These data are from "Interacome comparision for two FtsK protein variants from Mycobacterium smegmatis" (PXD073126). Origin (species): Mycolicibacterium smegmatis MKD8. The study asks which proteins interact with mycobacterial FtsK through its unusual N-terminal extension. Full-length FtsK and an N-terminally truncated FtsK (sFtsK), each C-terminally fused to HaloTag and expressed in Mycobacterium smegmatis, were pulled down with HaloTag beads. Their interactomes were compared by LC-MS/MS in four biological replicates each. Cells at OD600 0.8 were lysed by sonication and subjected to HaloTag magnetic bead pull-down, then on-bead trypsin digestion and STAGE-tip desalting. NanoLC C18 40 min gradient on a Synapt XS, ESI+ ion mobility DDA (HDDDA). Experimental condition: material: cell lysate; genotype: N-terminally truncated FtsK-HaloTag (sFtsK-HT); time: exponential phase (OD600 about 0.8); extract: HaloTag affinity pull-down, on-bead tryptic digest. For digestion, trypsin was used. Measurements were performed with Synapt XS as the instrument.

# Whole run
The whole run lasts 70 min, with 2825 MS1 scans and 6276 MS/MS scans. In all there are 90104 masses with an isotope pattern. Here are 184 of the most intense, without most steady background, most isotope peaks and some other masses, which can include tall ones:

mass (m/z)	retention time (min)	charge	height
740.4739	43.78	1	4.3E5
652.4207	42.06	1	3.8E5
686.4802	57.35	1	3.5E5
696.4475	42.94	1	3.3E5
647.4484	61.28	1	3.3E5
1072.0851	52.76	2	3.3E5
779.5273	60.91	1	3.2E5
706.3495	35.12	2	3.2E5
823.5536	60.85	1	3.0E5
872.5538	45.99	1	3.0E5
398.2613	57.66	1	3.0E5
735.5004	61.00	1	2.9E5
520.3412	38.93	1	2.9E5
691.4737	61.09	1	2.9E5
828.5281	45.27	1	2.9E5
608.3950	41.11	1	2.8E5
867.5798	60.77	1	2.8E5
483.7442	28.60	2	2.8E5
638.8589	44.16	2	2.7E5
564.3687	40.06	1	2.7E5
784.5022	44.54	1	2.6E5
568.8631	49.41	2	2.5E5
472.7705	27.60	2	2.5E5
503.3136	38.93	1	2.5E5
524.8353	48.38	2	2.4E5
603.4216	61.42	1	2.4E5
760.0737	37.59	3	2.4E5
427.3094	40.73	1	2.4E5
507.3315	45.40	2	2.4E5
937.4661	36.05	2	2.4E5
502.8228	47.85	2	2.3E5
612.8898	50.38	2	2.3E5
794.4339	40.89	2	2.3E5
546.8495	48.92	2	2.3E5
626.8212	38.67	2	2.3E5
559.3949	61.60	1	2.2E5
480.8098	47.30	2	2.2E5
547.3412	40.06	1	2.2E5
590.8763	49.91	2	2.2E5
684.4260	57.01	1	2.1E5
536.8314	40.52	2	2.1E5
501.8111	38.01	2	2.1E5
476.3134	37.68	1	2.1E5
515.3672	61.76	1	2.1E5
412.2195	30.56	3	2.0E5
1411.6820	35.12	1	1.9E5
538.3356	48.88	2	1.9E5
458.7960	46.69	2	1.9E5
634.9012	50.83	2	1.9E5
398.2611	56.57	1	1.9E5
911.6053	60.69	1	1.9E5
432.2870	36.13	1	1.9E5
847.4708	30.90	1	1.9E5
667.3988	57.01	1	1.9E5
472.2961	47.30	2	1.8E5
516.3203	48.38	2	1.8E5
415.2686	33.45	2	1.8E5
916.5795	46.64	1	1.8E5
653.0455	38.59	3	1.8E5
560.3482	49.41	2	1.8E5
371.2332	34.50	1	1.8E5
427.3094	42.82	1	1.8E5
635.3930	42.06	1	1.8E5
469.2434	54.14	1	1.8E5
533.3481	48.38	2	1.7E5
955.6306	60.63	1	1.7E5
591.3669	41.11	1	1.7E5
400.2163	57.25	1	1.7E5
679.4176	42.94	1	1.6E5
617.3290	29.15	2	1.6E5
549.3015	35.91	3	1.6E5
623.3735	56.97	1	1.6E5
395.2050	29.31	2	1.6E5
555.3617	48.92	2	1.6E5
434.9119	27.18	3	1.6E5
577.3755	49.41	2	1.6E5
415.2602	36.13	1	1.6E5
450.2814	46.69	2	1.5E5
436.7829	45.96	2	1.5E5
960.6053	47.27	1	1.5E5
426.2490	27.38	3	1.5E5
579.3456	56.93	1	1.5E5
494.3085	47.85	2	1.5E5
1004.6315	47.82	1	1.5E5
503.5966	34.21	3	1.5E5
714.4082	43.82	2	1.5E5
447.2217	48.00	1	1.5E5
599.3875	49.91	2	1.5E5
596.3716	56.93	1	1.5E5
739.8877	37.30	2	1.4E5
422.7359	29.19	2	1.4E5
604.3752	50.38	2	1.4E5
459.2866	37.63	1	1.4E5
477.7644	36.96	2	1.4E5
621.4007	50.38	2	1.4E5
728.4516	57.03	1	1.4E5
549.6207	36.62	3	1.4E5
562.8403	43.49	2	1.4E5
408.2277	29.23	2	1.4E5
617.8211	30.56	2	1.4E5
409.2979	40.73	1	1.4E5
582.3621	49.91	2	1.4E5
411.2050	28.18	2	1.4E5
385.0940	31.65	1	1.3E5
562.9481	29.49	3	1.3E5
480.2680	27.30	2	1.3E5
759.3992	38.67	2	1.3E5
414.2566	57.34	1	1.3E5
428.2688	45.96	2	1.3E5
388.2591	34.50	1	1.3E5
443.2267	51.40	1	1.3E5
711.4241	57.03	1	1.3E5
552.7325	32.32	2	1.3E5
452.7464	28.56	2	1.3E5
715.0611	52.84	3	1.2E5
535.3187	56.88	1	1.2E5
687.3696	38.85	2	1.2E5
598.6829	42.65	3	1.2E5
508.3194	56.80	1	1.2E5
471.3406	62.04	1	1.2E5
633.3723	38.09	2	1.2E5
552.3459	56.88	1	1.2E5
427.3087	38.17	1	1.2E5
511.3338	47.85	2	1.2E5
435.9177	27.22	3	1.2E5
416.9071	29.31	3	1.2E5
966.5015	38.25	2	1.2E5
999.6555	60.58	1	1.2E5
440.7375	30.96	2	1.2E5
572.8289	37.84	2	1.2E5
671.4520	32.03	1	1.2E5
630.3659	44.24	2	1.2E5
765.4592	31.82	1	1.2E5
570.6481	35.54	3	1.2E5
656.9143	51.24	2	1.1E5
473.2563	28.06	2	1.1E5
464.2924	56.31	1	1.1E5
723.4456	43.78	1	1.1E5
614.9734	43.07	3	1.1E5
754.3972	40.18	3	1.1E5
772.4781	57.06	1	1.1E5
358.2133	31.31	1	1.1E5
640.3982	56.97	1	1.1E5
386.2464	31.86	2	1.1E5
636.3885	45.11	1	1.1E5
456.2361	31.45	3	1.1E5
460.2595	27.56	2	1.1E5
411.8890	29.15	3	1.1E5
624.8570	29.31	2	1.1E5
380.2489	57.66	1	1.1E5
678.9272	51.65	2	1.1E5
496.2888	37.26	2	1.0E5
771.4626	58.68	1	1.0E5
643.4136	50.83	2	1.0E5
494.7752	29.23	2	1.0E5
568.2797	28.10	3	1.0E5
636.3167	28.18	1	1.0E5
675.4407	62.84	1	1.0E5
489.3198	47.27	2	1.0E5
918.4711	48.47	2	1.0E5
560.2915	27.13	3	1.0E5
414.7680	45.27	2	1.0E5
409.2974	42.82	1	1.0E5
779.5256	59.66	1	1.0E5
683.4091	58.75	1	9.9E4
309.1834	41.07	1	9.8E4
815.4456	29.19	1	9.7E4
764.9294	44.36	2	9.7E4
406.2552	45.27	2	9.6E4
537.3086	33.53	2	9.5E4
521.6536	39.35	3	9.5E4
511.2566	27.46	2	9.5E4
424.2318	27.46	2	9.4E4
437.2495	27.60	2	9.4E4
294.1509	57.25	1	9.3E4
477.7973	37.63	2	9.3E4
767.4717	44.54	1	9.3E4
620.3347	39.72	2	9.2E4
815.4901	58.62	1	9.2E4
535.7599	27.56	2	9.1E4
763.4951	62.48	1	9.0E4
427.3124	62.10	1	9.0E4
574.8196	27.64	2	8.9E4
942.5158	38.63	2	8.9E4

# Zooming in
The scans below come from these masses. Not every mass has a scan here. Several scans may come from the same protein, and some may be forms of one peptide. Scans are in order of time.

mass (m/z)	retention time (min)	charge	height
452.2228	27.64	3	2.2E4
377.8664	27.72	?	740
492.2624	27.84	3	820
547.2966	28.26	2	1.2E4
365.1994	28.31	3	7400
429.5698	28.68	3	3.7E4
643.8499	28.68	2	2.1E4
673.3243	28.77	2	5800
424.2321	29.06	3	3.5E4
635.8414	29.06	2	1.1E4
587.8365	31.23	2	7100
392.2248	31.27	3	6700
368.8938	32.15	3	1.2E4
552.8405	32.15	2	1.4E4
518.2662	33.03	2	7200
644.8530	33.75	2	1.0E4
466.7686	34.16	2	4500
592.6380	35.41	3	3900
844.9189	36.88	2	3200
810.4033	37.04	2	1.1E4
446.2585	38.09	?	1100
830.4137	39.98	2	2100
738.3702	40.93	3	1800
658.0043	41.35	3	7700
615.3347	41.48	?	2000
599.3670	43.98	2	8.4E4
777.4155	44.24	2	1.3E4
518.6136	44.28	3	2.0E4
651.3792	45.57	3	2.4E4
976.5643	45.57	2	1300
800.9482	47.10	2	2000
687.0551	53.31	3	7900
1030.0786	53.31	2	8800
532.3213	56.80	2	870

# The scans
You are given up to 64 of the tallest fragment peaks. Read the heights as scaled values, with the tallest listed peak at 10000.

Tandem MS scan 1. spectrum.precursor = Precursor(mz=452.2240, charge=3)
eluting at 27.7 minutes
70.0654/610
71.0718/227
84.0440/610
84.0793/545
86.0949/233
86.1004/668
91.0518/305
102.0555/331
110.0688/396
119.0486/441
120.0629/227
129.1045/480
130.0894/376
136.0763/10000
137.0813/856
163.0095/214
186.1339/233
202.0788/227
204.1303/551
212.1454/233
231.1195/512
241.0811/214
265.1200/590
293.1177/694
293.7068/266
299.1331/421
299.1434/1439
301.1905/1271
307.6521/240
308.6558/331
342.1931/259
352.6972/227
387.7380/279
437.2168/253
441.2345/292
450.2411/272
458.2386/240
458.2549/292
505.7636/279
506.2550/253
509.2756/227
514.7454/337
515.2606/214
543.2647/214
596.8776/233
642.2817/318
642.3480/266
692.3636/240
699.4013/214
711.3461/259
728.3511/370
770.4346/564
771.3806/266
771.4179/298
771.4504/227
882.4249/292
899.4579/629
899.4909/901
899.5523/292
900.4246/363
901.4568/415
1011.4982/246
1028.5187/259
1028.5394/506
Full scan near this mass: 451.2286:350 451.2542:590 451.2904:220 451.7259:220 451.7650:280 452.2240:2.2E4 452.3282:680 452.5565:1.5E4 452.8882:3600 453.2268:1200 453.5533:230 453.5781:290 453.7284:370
Peak identities:
m/z 70.0654: P immonium
m/z 84.0440: E-18 immonium
m/z 102.0555: E immonium
m/z 129.1045: y1-18
m/z 130.0894: y1-17
m/z 136.0763: Y immonium
m/z 137.0813: Y immonium isotope
m/z 204.1303: y2
m/z 265.1200: int(YE-28)
m/z 293.1177: int(YE)
m/z 299.1434: a2
m/z 301.1905: y3
m/z 342.1931: int(ANR)
m/z 441.2345: y8-18^2
m/z 450.2411: y8^2
m/z 505.7636: y9-18^2
m/z 506.2550: y9-17^2
m/z 699.4013: y6
m/z 770.4346: y7
m/z 899.4579: y8
m/z 1011.4982: y9-17
m/z 1028.5187: y9
Possible sequences:
1. YYEEANRQPGK (prob. 0.99)
From: Small ribosomal subunit protein uS4 (rpsD, A0QSL7)

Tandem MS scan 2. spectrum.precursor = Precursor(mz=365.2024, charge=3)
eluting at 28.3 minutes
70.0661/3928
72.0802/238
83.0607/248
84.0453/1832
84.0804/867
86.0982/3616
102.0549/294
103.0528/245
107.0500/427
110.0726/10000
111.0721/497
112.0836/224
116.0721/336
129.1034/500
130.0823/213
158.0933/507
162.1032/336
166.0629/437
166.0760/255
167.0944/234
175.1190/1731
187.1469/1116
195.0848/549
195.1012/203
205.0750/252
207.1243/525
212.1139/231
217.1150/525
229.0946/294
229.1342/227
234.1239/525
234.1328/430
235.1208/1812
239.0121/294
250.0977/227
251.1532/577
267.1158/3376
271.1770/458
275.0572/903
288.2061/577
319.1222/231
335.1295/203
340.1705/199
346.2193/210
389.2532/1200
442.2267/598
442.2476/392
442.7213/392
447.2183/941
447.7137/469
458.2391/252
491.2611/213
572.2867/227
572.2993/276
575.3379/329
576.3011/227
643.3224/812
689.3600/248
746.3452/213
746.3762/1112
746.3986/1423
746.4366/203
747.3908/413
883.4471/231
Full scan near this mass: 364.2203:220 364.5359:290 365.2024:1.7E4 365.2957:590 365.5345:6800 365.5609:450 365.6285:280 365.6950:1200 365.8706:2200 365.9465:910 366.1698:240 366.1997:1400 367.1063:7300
Peak identities:
m/z 70.0661: P immonium
m/z 84.0453: E-18 immonium
m/z 86.0982: L/I immonium
m/z 102.0549: E immonium
m/z 110.0726: H immonium
m/z 158.0933: y1-17
m/z 175.1190: y1
m/z 207.1243: int(PH-28)
m/z 229.0946: int(GNG)
m/z 235.1208: int(PH)
m/z 271.1770: y2-17
m/z 288.2061: y2
m/z 389.2532: y3
m/z 442.2267: y8^2
m/z 576.3011: b6
m/z 689.3600: y6
m/z 746.3762: y7
m/z 883.4471: y8
Possible sequences:
1. LPHGNGETIR (prob. 0.99)
From: Translation initiation factor IF-2 (infB, A0A2U9PPE5)

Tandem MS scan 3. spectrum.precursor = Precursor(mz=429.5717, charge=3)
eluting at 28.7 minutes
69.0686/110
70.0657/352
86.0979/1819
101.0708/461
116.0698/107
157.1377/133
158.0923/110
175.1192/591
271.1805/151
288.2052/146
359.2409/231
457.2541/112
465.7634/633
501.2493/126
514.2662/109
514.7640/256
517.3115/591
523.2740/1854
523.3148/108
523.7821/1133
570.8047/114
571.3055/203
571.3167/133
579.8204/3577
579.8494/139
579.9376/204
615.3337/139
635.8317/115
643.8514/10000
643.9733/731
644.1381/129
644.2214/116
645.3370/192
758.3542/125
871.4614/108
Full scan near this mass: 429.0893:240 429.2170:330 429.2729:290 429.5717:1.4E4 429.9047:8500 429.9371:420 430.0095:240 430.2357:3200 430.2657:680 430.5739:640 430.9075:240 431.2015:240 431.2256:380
Peak identities:
m/z 86.0979: L/I immonium
m/z 101.0708: a2
m/z 158.0923: y1-17
m/z 175.1192: y1
m/z 271.1805: y2-17
m/z 288.2052: y2
m/z 359.2409: y3
m/z 457.2541: y8-17^2
m/z 465.7634: y8^2
m/z 514.2662: y9-18^2
m/z 514.7640: y9-17^2
m/z 517.3115: y5
m/z 523.2740: y9^2
m/z 570.8047: y10-18^2
m/z 571.3055: y10-17^2
m/z 579.8204: y10^2
m/z 615.3337: y11^2
Possible sequences:
1. GAIDREQSAAIR (prob. 0.99)
From: Nucleoid-associated protein Lsr2 (D806_059710, A0A2U9PYK6)

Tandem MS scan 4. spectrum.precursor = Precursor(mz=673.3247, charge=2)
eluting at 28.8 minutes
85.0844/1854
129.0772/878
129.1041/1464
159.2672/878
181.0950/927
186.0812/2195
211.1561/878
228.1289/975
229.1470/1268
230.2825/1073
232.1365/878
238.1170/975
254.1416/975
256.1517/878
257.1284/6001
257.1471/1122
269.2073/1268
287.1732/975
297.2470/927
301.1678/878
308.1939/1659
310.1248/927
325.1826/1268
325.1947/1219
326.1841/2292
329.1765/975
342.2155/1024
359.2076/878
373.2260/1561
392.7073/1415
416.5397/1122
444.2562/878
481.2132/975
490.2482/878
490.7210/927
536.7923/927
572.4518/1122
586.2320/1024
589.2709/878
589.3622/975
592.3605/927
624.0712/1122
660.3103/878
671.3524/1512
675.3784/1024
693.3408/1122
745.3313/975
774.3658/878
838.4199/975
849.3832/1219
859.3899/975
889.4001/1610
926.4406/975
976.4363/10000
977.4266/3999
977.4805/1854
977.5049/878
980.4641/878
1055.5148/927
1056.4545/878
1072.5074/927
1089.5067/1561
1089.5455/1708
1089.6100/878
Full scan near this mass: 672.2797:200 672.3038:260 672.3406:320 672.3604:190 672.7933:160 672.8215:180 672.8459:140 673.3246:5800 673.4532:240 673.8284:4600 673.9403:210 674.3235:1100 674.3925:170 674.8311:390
Peak identities:
m/z 257.1284: b4
m/z 373.2260: y3
m/z 774.3658: y7
m/z 889.4001: y8
m/z 976.4363: y9
m/z 1056.4545: b12-18
m/z 1072.5074: y10-17
m/z 1089.5067: y10
Possible sequences:
1. AGGAISDNATDTPR (prob. 0.90)
From: Fatty acid synthase (D806_046610, A0A2U9PV42)

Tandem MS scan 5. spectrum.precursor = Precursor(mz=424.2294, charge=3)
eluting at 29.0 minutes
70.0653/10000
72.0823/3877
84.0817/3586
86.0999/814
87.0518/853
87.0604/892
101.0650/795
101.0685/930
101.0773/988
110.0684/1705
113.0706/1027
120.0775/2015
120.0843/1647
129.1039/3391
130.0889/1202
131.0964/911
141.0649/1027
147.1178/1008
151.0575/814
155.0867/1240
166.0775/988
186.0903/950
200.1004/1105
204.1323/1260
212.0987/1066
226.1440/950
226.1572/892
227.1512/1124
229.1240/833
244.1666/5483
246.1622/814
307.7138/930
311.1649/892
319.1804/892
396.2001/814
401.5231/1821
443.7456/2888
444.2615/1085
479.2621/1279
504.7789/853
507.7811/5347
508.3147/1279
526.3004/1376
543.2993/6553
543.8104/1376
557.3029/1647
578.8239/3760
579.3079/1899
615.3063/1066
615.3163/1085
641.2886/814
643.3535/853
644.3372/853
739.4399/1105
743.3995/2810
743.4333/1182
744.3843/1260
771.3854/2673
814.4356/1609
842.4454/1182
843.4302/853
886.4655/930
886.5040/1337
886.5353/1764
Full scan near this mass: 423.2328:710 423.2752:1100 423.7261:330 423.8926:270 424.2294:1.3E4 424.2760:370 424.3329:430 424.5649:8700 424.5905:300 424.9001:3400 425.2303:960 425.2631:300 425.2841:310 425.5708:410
Peak identities:
m/z 70.0653: P immonium
m/z 84.0817: K-17 immonium
m/z 120.0843: F immonium
m/z 129.1039: y1-18
m/z 130.0889: y1-17
m/z 186.0903: b3
m/z 226.1572: y2-18
m/z 244.1666: y2
m/z 443.7456: y9^2
m/z 479.2621: y10^2
m/z 507.7811: y11^2
m/z 526.3004: y6
m/z 543.2993: y12^2
m/z 578.8239: y13^2
m/z 739.4399: y8
m/z 814.4356: a10
m/z 842.4454: b10
m/z 886.5040: y9
Possible sequences:
1. GGAAGAFGRPGGAPK (prob. 0.99)
From: Translation initiation factor IF-2 (infB, A0A2U9PPE5)

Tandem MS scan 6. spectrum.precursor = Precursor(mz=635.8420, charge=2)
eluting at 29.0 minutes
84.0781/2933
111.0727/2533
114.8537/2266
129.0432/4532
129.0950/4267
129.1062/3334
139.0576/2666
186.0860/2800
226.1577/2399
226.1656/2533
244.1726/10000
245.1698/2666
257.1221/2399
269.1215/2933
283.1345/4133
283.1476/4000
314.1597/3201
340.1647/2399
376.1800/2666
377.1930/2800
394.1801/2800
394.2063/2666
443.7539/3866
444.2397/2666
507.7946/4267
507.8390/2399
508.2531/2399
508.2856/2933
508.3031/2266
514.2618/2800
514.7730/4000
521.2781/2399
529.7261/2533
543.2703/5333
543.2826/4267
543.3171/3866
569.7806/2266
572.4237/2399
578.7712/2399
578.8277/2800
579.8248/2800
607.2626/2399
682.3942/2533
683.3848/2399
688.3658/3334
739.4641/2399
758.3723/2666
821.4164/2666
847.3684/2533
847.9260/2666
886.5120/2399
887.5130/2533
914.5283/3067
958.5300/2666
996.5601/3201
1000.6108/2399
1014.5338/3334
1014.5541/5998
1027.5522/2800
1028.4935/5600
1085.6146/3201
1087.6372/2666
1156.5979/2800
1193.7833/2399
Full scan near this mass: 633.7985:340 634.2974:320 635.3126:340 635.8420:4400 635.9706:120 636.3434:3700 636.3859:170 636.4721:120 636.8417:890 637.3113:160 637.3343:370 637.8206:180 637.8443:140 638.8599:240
Peak identities:
m/z 186.0860: b3
m/z 257.1221: b4
m/z 443.7539: y9^2
m/z 514.2618: b13^2
m/z 682.3942: y7
m/z 1014.5541: y11
Possible sequences:
1. GGAAGAFGRPGGAPK (prob. 0.90)
From: Translation initiation factor IF-2 (infB, A0A2U9PPE5)

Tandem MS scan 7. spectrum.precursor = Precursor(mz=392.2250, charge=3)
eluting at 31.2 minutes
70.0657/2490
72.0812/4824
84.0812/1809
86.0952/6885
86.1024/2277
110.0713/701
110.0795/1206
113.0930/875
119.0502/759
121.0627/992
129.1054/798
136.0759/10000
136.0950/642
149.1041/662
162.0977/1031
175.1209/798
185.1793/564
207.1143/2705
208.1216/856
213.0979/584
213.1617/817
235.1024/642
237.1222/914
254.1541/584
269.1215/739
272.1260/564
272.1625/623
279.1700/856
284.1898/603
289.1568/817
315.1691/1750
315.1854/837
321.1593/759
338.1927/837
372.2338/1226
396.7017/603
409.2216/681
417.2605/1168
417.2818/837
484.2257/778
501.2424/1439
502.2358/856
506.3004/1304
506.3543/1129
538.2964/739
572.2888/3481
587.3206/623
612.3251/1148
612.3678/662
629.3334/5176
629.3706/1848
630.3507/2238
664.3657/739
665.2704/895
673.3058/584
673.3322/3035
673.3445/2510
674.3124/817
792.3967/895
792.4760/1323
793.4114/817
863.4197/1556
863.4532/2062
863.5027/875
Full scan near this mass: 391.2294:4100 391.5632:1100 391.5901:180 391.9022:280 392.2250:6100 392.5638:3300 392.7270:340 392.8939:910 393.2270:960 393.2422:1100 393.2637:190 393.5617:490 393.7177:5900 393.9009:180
Peak identities:
m/z 70.0657: P immonium
m/z 72.0812: V immonium
m/z 84.0812: K-17 immonium
m/z 86.0952: L/I immonium
m/z 136.0759: Y immonium
m/z 213.1617: b2
m/z 315.1691: y5^2
m/z 396.7017: y6^2
m/z 417.2605: y3
m/z 538.2964: y9^2
m/z 629.3334: y5
m/z 792.3967: y6
Possible sequences:
1. VLVAYPDRNK (prob. 0.98)
From: Large ribosomal subunit protein uL24 (rplX, A0QSG0)

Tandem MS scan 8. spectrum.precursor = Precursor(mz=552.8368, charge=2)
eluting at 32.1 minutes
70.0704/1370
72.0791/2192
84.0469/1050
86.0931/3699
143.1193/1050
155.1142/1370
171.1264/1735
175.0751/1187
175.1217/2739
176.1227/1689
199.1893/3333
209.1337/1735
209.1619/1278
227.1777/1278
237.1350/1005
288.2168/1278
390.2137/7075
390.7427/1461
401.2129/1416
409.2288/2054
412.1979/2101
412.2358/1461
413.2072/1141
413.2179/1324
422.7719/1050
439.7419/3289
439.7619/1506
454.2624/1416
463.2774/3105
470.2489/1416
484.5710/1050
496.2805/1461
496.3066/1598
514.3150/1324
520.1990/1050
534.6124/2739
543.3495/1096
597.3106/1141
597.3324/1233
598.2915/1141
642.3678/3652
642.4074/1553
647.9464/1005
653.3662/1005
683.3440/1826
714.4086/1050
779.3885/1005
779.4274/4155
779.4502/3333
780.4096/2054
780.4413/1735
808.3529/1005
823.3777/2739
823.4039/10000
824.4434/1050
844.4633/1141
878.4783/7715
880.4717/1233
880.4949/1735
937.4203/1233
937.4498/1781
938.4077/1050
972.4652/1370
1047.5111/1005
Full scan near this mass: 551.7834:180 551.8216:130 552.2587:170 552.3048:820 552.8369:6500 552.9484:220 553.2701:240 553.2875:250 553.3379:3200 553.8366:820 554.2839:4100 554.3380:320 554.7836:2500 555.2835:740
Peak identities:
m/z 72.0791: V immonium
m/z 175.1217: y1
m/z 209.1619: b2-18
m/z 227.1777: b2
m/z 390.2137: y6^2
m/z 401.2129: y3
m/z 439.7419: y7^2
m/z 496.2805: y8^2
m/z 642.3678: y5
m/z 779.4274: y6
m/z 878.4783: y7
Possible sequences:
1. ILVHQLPER (prob. 0.99)
From: Small ribosomal subunit protein uS4 (rpsD, A0QSL7)

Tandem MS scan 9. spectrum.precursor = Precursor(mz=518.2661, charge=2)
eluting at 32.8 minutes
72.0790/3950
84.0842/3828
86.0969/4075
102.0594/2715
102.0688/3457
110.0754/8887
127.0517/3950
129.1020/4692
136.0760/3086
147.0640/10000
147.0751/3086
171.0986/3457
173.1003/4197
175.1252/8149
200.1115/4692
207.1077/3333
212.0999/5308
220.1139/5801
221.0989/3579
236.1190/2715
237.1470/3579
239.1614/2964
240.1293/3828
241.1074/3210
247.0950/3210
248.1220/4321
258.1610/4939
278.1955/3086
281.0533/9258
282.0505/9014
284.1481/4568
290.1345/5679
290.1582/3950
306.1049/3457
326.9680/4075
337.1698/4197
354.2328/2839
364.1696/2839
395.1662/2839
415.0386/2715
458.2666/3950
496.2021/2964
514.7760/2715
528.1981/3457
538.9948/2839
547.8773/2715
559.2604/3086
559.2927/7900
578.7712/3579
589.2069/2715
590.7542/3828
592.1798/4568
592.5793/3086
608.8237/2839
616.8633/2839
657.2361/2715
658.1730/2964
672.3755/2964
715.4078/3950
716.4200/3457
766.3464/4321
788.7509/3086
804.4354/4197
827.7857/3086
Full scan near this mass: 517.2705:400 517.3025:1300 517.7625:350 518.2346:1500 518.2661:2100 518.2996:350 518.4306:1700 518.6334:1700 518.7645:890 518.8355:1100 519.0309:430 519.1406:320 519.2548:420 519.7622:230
Peak identities:
m/z 86.0969: L/I immonium
m/z 136.0760: Y immonium
m/z 559.2927: y5
m/z 672.3755: y6
Possible sequences:
1. AYELPEASR (prob. 0.90)
From: DNA gyrase subunit A (gyrA, P48354)

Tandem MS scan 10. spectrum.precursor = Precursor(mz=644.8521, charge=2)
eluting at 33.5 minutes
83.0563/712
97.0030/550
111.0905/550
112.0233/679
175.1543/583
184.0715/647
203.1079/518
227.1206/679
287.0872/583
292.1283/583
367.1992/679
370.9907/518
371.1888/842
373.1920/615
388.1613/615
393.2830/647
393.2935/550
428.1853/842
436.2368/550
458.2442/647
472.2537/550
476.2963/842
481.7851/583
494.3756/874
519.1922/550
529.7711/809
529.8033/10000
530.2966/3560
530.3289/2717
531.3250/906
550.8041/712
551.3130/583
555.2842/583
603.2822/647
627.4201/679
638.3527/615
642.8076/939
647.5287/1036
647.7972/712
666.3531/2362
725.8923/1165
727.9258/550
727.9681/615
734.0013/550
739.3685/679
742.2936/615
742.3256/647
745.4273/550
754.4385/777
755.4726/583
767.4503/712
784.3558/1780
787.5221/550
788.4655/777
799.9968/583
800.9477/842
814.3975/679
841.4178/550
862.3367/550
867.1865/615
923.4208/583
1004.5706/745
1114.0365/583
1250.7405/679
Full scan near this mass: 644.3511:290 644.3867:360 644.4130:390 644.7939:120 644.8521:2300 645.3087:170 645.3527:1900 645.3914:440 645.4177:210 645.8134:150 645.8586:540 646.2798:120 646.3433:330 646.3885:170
Peak identities:
m/z 472.2537: y4
m/z 529.8033: y10^2
m/z 666.3531: y6
Possible sequences:
1. TEPPVVPPAEPR (prob. 0.90)
From: DUF6542 domain-containing protein (D806_051150, A0A2U9PXV0)

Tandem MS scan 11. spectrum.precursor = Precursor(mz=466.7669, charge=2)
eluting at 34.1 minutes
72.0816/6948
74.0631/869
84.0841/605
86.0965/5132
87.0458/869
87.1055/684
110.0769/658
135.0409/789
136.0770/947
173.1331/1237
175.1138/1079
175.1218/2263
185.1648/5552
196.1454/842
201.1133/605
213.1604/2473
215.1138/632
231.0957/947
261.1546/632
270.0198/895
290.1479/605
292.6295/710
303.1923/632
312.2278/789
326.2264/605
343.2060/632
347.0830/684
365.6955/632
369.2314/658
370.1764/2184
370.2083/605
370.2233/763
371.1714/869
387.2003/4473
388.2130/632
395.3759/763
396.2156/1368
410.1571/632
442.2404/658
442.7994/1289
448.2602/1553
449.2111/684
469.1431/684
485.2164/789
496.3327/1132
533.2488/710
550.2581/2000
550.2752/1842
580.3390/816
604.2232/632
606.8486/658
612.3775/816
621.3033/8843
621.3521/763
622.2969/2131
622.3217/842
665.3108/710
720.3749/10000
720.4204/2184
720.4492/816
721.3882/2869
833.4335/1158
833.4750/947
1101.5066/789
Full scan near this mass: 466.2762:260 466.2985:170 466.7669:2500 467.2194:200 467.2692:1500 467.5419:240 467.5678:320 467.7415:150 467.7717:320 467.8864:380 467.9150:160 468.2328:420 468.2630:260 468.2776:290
Compared with scan 7, the neutral mass is about 242.13 Da lighter. Recurring here: scan 7's b2. Shifted by that mass: that scan's y3 to 175.1218 (y1 here), y5 to 387.2003 (y3 here), y6 to 550.2581 (y4 here).
Peak identities:
m/z 72.0816: V immonium
m/z 86.0965: L/I immonium
m/z 136.0770: Y immonium
m/z 175.1218: y1
m/z 185.1648: a2
m/z 213.1604: b2
m/z 290.1479: y2
m/z 312.2278: b3
m/z 370.1764: y3-17
m/z 387.2003: y3
m/z 533.2488: y4-17
m/z 550.2581: y4
m/z 621.3033: y5
m/z 720.3749: y6
Possible sequences:
1. VLVAYPDR (prob. 0.99)
From: Large ribosomal subunit protein uL24 (rplX, A0QSG0)

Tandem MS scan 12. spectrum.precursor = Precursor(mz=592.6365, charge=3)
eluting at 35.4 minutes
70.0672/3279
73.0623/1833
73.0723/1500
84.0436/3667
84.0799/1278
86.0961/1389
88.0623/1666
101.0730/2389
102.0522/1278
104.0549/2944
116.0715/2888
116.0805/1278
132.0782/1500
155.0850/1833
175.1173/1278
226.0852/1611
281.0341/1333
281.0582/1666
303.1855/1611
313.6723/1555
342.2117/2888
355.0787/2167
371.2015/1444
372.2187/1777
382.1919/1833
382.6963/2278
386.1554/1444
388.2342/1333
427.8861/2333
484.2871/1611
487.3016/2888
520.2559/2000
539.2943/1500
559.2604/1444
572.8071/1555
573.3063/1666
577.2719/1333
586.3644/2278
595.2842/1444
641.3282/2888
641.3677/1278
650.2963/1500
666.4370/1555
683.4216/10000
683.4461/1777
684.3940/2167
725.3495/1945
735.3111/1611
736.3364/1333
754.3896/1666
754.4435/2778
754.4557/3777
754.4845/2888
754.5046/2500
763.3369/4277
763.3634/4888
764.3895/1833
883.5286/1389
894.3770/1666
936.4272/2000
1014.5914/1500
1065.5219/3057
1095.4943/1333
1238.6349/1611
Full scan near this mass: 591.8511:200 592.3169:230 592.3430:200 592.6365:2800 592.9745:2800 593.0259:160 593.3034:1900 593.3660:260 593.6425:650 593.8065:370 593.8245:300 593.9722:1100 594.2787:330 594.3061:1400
Peak identities:
m/z 70.0672: P immonium
m/z 84.0436: E-18 immonium
m/z 88.0623: y1^2
m/z 104.0549: M immonium
m/z 175.1173: y1
m/z 342.2117: y7^2
m/z 371.2015: y4-17
m/z 388.2342: y4
m/z 487.3016: y5
m/z 520.2559: b4
m/z 586.3644: y6
m/z 683.4216: y7
m/z 754.4557: y8
m/z 763.3369: b6
m/z 894.3770: b7
m/z 1238.6349: y12-18
Possible sequences:
1. RAEYENMQAPVVGGVR (prob. 0.99)
From: Translation initiation factor IF-2 (infB, A0A2U9PPE5)

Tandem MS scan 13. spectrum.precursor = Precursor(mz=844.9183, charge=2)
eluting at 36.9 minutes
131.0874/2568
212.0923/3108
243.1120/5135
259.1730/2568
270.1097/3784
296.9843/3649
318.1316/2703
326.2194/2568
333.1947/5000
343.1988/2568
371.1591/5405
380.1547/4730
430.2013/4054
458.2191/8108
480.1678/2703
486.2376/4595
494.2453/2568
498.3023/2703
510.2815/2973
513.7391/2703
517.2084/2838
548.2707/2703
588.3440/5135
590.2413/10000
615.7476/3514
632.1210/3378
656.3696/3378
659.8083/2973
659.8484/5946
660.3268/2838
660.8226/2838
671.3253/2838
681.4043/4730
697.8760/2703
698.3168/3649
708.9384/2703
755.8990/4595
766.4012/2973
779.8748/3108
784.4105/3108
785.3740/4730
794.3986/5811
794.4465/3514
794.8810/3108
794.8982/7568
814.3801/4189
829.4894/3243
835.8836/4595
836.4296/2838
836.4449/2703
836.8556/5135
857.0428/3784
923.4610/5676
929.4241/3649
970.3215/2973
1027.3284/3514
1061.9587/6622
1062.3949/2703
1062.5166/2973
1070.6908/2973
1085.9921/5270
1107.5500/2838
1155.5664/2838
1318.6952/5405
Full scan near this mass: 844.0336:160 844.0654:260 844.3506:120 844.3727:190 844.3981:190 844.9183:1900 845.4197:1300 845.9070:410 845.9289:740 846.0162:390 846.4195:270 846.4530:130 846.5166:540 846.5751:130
Peak identities:
m/z 333.1947: y3
m/z 371.1591: b4
m/z 588.3440: y6
m/z 659.8484: y13^2
m/z 785.3740: y16-18^2
m/z 794.3986: y16^2
m/z 794.8982: y16^2 isotope
m/z 923.4610: y9
m/z 929.4241: b9
m/z 1318.6952: y13
Possible sequences:
1. TPGDPNALYGDGVVTGR (prob. 0.90)
From: Propionyl-CoA carboxylase beta chain (D806_062770, A0A2U9PZH4)

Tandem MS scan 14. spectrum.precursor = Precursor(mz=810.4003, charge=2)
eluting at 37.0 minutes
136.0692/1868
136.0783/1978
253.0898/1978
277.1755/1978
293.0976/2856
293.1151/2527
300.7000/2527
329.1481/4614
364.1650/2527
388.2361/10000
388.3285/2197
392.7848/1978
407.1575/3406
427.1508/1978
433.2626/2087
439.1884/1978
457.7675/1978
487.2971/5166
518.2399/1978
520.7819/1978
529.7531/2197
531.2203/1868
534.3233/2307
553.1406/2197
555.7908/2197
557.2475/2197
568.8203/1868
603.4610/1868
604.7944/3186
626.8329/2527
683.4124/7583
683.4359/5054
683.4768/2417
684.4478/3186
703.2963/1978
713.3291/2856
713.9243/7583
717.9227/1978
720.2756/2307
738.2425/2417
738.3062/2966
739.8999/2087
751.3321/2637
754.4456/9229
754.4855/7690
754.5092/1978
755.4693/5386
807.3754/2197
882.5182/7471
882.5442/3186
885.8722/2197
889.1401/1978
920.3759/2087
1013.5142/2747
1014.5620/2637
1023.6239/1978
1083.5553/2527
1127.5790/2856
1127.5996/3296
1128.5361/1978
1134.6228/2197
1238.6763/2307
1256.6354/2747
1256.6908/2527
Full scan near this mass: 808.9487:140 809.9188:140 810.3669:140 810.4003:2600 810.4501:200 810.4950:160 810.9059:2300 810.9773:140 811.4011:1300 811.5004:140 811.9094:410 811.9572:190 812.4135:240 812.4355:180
Against scan 12, the neutral mass is about 156.10 Da lighter. The peaks in common include scan 12's y4, y5, y7 and y8.
Peak identities:
m/z 136.0783: Y immonium
m/z 388.2361: y4
m/z 407.1575: int(YEN)
m/z 487.2971: y5
m/z 555.7908: y11-17^2
m/z 683.4124: y7
m/z 720.2756: b6-18
m/z 754.4456: y8
m/z 882.5182: y9
m/z 1127.5996: y11
m/z 1256.6354: y12
Possible sequences:
1. AEYENMQAPVVGGVR (prob. 0.99)
From: Translation initiation factor IF-2 (infB, A0A2U9PPE5)

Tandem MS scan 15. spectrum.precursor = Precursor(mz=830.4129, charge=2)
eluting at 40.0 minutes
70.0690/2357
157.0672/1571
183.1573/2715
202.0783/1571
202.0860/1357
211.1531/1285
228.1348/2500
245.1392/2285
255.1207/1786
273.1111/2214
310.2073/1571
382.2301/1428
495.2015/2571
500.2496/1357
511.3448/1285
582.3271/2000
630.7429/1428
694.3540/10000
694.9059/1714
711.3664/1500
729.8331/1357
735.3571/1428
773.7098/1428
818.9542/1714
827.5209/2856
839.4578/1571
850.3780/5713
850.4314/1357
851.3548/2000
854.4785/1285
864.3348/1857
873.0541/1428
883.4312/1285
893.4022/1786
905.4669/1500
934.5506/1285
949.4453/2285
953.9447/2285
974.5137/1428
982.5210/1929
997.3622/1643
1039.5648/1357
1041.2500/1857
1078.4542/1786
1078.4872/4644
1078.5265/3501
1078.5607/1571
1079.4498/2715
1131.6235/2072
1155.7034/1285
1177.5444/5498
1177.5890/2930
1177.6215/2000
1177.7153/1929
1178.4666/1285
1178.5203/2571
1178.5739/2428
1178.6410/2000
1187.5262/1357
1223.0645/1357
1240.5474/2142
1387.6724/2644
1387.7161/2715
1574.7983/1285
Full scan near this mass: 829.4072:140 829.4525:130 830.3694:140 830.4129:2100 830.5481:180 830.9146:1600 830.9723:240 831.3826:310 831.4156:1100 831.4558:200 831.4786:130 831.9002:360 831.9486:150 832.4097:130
Peak identities:
m/z 202.0860: b3
m/z 582.3271: b7
m/z 694.3540: y13^2
m/z 711.3664: b8
m/z 735.3571: y7
m/z 850.3780: y8
m/z 949.4453: y9
m/z 1078.4872: y10
m/z 1177.5444: y11
m/z 1387.6724: y13
Possible sequences:
1. SGGAPIVEVDDAATAMR (prob. 0.90)
From: Fatty acid synthase (D806_046610, A0A2U9PV42)

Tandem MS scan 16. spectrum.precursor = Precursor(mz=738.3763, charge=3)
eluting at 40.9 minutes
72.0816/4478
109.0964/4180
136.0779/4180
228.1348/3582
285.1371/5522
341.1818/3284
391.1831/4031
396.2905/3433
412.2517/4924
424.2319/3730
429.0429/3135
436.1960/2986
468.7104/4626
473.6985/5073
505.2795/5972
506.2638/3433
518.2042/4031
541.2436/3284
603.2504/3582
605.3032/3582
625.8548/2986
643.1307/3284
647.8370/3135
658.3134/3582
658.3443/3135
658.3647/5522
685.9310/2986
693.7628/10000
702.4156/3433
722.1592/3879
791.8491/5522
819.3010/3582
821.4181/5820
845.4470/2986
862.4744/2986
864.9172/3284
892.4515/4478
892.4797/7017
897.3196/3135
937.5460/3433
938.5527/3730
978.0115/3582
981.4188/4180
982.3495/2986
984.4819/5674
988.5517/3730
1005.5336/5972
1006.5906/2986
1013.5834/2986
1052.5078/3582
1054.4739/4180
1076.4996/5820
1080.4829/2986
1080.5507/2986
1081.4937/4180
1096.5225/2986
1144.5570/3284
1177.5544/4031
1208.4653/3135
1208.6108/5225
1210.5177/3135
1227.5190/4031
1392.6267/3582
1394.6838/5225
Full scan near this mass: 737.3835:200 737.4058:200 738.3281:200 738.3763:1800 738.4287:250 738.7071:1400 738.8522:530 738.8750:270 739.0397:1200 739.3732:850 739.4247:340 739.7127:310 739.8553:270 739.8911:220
Peak identities:
m/z 72.0816: V immonium
m/z 136.0779: Y immonium
m/z 228.1348: y4-17^2
m/z 658.3443: y6
m/z 821.4181: y7
m/z 892.4515: y8
m/z 981.4188: b9
m/z 1005.5336: y9
m/z 1080.4829: b10
Possible sequences:
1. TTERDGYSAVQLAYGEISPR (prob. 0.90)
From: Large ribosomal subunit protein uL3 (rplC, A0QSD1)

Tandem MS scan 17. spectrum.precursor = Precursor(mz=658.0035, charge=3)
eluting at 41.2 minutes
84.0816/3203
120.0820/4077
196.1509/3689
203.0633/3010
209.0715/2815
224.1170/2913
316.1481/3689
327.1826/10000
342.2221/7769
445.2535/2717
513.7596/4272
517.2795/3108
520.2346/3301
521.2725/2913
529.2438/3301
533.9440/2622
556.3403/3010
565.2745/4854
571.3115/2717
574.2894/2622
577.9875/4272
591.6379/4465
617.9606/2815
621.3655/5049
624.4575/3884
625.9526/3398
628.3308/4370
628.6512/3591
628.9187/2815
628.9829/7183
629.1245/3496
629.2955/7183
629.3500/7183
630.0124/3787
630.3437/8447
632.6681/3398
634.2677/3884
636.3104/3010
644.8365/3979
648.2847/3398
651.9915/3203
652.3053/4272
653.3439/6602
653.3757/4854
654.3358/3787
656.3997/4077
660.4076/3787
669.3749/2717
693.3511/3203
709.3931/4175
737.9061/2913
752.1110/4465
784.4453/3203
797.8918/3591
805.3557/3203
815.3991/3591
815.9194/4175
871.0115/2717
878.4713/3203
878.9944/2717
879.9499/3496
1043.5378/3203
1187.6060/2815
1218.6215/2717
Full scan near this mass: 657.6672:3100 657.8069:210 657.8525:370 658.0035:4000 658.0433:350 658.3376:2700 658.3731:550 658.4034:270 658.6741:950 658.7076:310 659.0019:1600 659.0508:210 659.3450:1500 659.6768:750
Peak identities:
m/z 517.2795: y5
m/z 629.2955: b12^2
m/z 630.3437: y12^2
m/z 651.9915: precursor-18^3
m/z 815.9194: y15^2
m/z 879.9499: y16^2
Possible sequences:
1. AAAQHAYERGTTVVVDAGR (prob. 0.50)
From: Kinase, pfkB family protein (D806_066410, A0A2U9Q0W0), if the peptide is right

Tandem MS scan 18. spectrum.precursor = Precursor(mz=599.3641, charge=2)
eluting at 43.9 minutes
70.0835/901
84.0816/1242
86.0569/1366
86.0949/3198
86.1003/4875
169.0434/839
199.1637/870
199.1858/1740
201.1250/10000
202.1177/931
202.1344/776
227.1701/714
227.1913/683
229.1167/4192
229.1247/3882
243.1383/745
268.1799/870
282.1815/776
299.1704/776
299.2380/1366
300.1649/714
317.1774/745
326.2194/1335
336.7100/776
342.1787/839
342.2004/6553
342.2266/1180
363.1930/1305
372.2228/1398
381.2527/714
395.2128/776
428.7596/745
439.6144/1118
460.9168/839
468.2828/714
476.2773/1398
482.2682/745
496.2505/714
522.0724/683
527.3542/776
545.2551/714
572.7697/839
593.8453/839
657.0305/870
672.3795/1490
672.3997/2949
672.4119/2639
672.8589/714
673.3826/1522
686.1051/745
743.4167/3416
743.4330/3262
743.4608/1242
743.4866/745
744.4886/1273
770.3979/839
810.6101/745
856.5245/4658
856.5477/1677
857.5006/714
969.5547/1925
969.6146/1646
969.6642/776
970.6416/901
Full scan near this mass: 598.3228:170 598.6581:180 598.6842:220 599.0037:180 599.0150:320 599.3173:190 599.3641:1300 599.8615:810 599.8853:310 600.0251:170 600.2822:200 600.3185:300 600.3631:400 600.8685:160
Peak identities:
m/z 84.0816: K-17 immonium
m/z 86.0949: L/I immonium
m/z 201.1250: a2
m/z 229.1167: b2
m/z 336.7100: y6^2
m/z 342.2004: b3
m/z 363.1930: y3
m/z 372.2228: y7^2
m/z 381.2527: int(LAPV)
m/z 428.7596: y8^2
m/z 476.2773: y4
m/z 672.3997: y6
m/z 743.4330: y7
m/z 856.5245: y8
m/z 969.6146: y9
Possible sequences:
1. DIILAPVISEK (prob. 0.99)
From: Large ribosomal subunit protein uL23 (rplW, A0QSD3)

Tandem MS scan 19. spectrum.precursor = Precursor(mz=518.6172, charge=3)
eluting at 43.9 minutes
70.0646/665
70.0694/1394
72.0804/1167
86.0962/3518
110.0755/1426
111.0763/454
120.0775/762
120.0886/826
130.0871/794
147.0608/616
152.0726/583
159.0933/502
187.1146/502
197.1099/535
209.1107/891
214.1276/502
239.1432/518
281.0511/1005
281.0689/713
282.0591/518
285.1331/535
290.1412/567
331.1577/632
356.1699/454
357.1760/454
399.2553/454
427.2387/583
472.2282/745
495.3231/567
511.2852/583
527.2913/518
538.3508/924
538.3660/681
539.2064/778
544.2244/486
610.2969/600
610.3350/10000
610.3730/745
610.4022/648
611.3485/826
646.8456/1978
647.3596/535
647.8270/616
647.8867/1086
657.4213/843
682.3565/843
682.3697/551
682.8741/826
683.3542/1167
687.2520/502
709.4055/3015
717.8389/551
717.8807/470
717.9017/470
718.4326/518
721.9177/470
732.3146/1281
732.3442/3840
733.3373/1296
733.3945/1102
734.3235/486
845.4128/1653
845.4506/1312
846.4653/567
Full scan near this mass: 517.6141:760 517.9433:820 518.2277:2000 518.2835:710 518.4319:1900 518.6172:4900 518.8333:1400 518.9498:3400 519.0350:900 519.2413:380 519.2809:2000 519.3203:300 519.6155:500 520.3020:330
Peak identities:
m/z 70.0646: P immonium
m/z 72.0804: V immonium
m/z 86.0962: L/I immonium
m/z 214.1276: b2
m/z 610.3350: b6
m/z 646.8456: b12^2
m/z 682.3565: b13^2
m/z 709.4055: b7
m/z 717.8807: b14^2
m/z 732.3442: y7
m/z 845.4128: y8
Possible sequences:
1. GRIPADVIDAFHAAT (prob. 0.98)
From: Nucleoid-associated protein Lsr2 (D806_059710, A0A2U9PYK6)

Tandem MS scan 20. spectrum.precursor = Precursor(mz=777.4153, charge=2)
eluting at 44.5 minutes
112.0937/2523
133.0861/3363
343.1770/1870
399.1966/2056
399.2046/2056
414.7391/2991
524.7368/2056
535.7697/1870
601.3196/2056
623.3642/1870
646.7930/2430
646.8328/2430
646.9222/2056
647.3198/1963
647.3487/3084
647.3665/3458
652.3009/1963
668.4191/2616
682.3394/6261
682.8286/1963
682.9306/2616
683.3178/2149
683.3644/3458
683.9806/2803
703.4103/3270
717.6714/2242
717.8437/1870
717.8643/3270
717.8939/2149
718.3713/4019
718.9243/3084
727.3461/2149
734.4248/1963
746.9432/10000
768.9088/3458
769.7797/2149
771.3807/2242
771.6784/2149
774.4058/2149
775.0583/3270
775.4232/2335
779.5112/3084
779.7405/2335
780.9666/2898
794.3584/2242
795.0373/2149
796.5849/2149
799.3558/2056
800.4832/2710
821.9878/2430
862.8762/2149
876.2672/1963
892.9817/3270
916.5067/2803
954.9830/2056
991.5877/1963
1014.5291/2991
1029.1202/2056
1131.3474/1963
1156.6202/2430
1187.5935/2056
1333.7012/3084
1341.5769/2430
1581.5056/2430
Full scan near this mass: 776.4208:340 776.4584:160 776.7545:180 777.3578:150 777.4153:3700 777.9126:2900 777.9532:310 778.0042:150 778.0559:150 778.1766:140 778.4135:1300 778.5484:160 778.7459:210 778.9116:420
Peak identities:
m/z 399.1966: y4
m/z 646.8328: b12^2
m/z 717.8643: b14^2
m/z 718.3713: b14^2 isotope
m/z 768.9088: precursor-17^2
Possible sequences:
1. GRIPADVIDAFHAAT (prob. 0.60)
From: Nucleoid-associated protein Lsr2 (D806_059710, A0A2U9PYK6), if the peptide is right

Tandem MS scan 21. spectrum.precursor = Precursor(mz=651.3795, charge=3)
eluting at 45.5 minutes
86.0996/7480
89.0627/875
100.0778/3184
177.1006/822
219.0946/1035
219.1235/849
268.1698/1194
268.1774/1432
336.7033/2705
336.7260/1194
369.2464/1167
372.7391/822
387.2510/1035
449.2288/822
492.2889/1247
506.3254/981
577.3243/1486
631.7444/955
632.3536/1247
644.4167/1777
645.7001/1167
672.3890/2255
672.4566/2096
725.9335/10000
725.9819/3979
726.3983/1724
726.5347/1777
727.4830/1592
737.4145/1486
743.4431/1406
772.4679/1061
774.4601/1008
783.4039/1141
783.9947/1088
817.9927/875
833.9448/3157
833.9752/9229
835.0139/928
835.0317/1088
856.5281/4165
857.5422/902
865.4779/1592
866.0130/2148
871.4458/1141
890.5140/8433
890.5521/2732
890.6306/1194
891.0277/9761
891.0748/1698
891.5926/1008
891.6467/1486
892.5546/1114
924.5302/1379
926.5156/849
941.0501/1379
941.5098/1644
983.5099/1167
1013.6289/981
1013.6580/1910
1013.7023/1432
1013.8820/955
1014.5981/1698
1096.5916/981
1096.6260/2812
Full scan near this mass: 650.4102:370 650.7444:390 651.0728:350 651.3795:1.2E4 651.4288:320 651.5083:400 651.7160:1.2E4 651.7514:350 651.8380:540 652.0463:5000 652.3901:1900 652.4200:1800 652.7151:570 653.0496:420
Against scan 18, the neutral mass is about 754.40 Da heavier. Recurring here: that scan's y6, y6^2, y7 and y8. Shifted by that mass: that scan's b2 to 983.5099 (b9 here), b3 to 1096.5916 (b10 here).
Peak identities:
m/z 268.1698: b3-18
m/z 336.7033: y6^2
m/z 632.3536: b12-17^2
m/z 645.7001: precursor-17^3
m/z 672.3890: y6
m/z 725.9335: y13^2
m/z 726.3983: y7-17
m/z 743.4431: y7
m/z 833.9752: y15^2
m/z 856.5281: y8
m/z 890.5140: y16^2
m/z 941.0501: y17^2
m/z 983.5099: b9
m/z 1096.5916: b10
Possible sequences:
1. ATITDPRDIILAPVISEK (prob. 0.90)
From: Large ribosomal subunit protein uL23 (rplW, A0QSD3)

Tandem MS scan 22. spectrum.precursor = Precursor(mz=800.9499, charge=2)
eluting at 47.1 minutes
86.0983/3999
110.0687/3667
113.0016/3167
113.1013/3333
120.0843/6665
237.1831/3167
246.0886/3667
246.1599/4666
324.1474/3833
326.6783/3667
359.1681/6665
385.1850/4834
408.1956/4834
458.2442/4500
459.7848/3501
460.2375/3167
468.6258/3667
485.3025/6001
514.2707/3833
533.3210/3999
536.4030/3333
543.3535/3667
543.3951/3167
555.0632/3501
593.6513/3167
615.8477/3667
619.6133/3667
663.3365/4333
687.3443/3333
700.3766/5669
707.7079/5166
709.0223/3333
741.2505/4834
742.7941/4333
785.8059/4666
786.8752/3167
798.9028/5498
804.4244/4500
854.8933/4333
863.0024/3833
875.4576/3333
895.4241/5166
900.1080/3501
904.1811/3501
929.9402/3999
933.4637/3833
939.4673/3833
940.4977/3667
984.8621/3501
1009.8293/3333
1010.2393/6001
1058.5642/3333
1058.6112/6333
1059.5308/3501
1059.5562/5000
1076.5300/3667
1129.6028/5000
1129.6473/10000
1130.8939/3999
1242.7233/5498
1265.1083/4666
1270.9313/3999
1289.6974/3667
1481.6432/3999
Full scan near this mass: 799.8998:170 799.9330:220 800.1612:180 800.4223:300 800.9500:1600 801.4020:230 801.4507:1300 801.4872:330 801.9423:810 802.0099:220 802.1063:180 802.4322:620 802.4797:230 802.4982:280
Peak identities:
m/z 86.0983: L/I immonium
m/z 359.1681: b3
m/z 543.3535: y5
m/z 1058.5642: y10
m/z 1129.6028: y11
Possible sequences:
1. LMNLAEGDTLIAIAR (prob. 0.90)
From: DNA gyrase subunit A (gyrA, P48354)

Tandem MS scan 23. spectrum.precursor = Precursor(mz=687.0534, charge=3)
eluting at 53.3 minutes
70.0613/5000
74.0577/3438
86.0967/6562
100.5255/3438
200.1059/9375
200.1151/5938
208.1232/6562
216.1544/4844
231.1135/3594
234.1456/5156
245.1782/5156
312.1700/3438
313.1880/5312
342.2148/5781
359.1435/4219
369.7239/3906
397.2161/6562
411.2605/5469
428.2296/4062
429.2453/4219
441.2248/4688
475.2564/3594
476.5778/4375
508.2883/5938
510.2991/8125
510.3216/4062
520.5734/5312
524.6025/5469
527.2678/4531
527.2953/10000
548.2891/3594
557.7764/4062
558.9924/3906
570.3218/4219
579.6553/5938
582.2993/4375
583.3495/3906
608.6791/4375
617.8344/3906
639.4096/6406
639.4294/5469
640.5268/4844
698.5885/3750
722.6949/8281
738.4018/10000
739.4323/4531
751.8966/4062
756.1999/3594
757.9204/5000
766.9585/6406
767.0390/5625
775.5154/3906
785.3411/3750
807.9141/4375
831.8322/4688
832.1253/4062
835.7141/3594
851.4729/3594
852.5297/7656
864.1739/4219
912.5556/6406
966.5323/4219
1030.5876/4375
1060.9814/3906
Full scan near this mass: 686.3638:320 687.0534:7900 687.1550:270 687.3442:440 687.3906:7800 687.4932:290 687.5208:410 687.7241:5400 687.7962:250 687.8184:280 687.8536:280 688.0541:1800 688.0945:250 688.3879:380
Peak identities:
m/z 86.0967: L/I immonium
m/z 200.1059: b2
m/z 234.1456: y2
m/z 313.1880: b3
m/z 397.2161: y3
m/z 510.2991: y4
m/z 738.4018: y6
m/z 757.9204: y13-18^2
m/z 851.4729: y7
Possible sequences:
1. AQIDVPLTEQLIVELYSK (prob. 0.90)
From: Small ribosomal subunit protein uS4 (rpsD, A0QSL7)

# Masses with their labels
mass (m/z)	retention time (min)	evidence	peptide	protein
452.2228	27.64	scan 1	YYEEANRQPGK	rpsD
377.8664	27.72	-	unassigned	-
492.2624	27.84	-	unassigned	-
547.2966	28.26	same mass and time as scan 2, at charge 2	LPHGNGETIR	infB
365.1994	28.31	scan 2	LPHGNGETIR	infB
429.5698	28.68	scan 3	GAIDREQSAAIR	Nucleoid-associated protein Lsr2 (A0A2U9PYK6)
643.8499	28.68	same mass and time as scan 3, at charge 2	GAIDREQSAAIR	Nucleoid-associated protein Lsr2 (A0A2U9PYK6)
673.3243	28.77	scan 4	AGGAISDNATDTPR	Fatty acid synthase (A0A2U9PV42)
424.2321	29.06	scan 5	GGAAGAFGRPGGAPK	infB
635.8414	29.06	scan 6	GGAAGAFGRPGGAPK	infB
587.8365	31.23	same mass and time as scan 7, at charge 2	VLVAYPDRNK	rplX
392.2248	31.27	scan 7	VLVAYPDRNK	rplX
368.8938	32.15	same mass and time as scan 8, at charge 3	ILVHQLPER	rpsD
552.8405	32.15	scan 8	ILVHQLPER	rpsD
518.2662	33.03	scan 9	AYELPEASR	gyrA
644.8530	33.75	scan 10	TEPPVVPPAEPR	DUF6542 domain-containing protein (A0A2U9PXV0)
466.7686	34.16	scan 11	VLVAYPDR	rplX
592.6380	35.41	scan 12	RAEYENMQAPVVGGVR	infB
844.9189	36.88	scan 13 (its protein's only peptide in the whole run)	TPGDPNALYGDGVVTGR	Propionyl-CoA carboxylase beta chain (A0A2U9PZH4) (rests on one peptide)
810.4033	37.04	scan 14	AEYENMQAPVVGGVR	infB
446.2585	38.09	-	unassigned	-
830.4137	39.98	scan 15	SGGAPIVEVDDAATAMR	Fatty acid synthase (A0A2U9PV42)
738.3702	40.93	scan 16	TTERDGYSAVQLAYGEISPR	rplC
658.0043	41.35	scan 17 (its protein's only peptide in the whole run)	AAAQHAYERGTTVVVDAGR (uncertain)	Kinase, pfkB family protein (A0A2U9Q0W0), if the peptide is right (rests on one peptide)
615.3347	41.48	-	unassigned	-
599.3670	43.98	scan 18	DIILAPVISEK	rplW
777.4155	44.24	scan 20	GRIPADVIDAFHAAT (uncertain)	Nucleoid-associated protein Lsr2 (A0A2U9PYK6), if the peptide is right
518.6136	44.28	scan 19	GRIPADVIDAFHAAT	Nucleoid-associated protein Lsr2 (A0A2U9PYK6)
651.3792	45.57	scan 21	ATITDPRDIILAPVISEK	rplW
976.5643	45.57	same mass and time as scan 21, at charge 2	ATITDPRDIILAPVISEK	rplW
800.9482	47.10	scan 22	LMNLAEGDTLIAIAR	gyrA
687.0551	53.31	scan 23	AQIDVPLTEQLIVELYSK	rpsD
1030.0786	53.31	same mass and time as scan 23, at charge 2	AQIDVPLTEQLIVELYSK	rpsD
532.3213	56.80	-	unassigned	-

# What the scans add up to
- Scans 1, 8 and 23: 3 peptides of Small ribosomal subunit protein uS4 (rpsD, A0QSL7). These scans cover residues 70-80 and 175-201 of its 201 residues.
- Scans 2, 5, 6, 12 and 14: 4 peptides of Translation initiation factor IF-2 (infB, A0A2U9PPE5). These scans cover residues 295-309 and 319-344 of its 934 residues.
- Scans 3 and 19: 2 peptides of Nucleoid-associated protein Lsr2 (D806_059710, A0A2U9PYK6). These scans cover residues 75-86 and 100-114 of its 114 residues. Scan 20 may belong here too.
- Scans 4 and 15: 2 peptides of Fatty acid synthase (D806_046610, A0A2U9PV42). These scans cover residues 1027-1043 and 1209-1222 of its 3089 residues.
- Scans 7 and 11: 2 peptides of Large ribosomal subunit protein uL24 (rplX, A0QSG0). These scans cover residues 23-32 of its 105 residues.
- Scans 9 and 22: 2 peptides of DNA gyrase subunit A (gyrA, P48354). These scans cover residues 582-590 and 804-818 of its 842 residues.
- Scans 18 and 21: 2 peptides of Large ribosomal subunit protein uL23 (rplW, A0QSD3). These scans cover residues 2-19 of its 100 residues.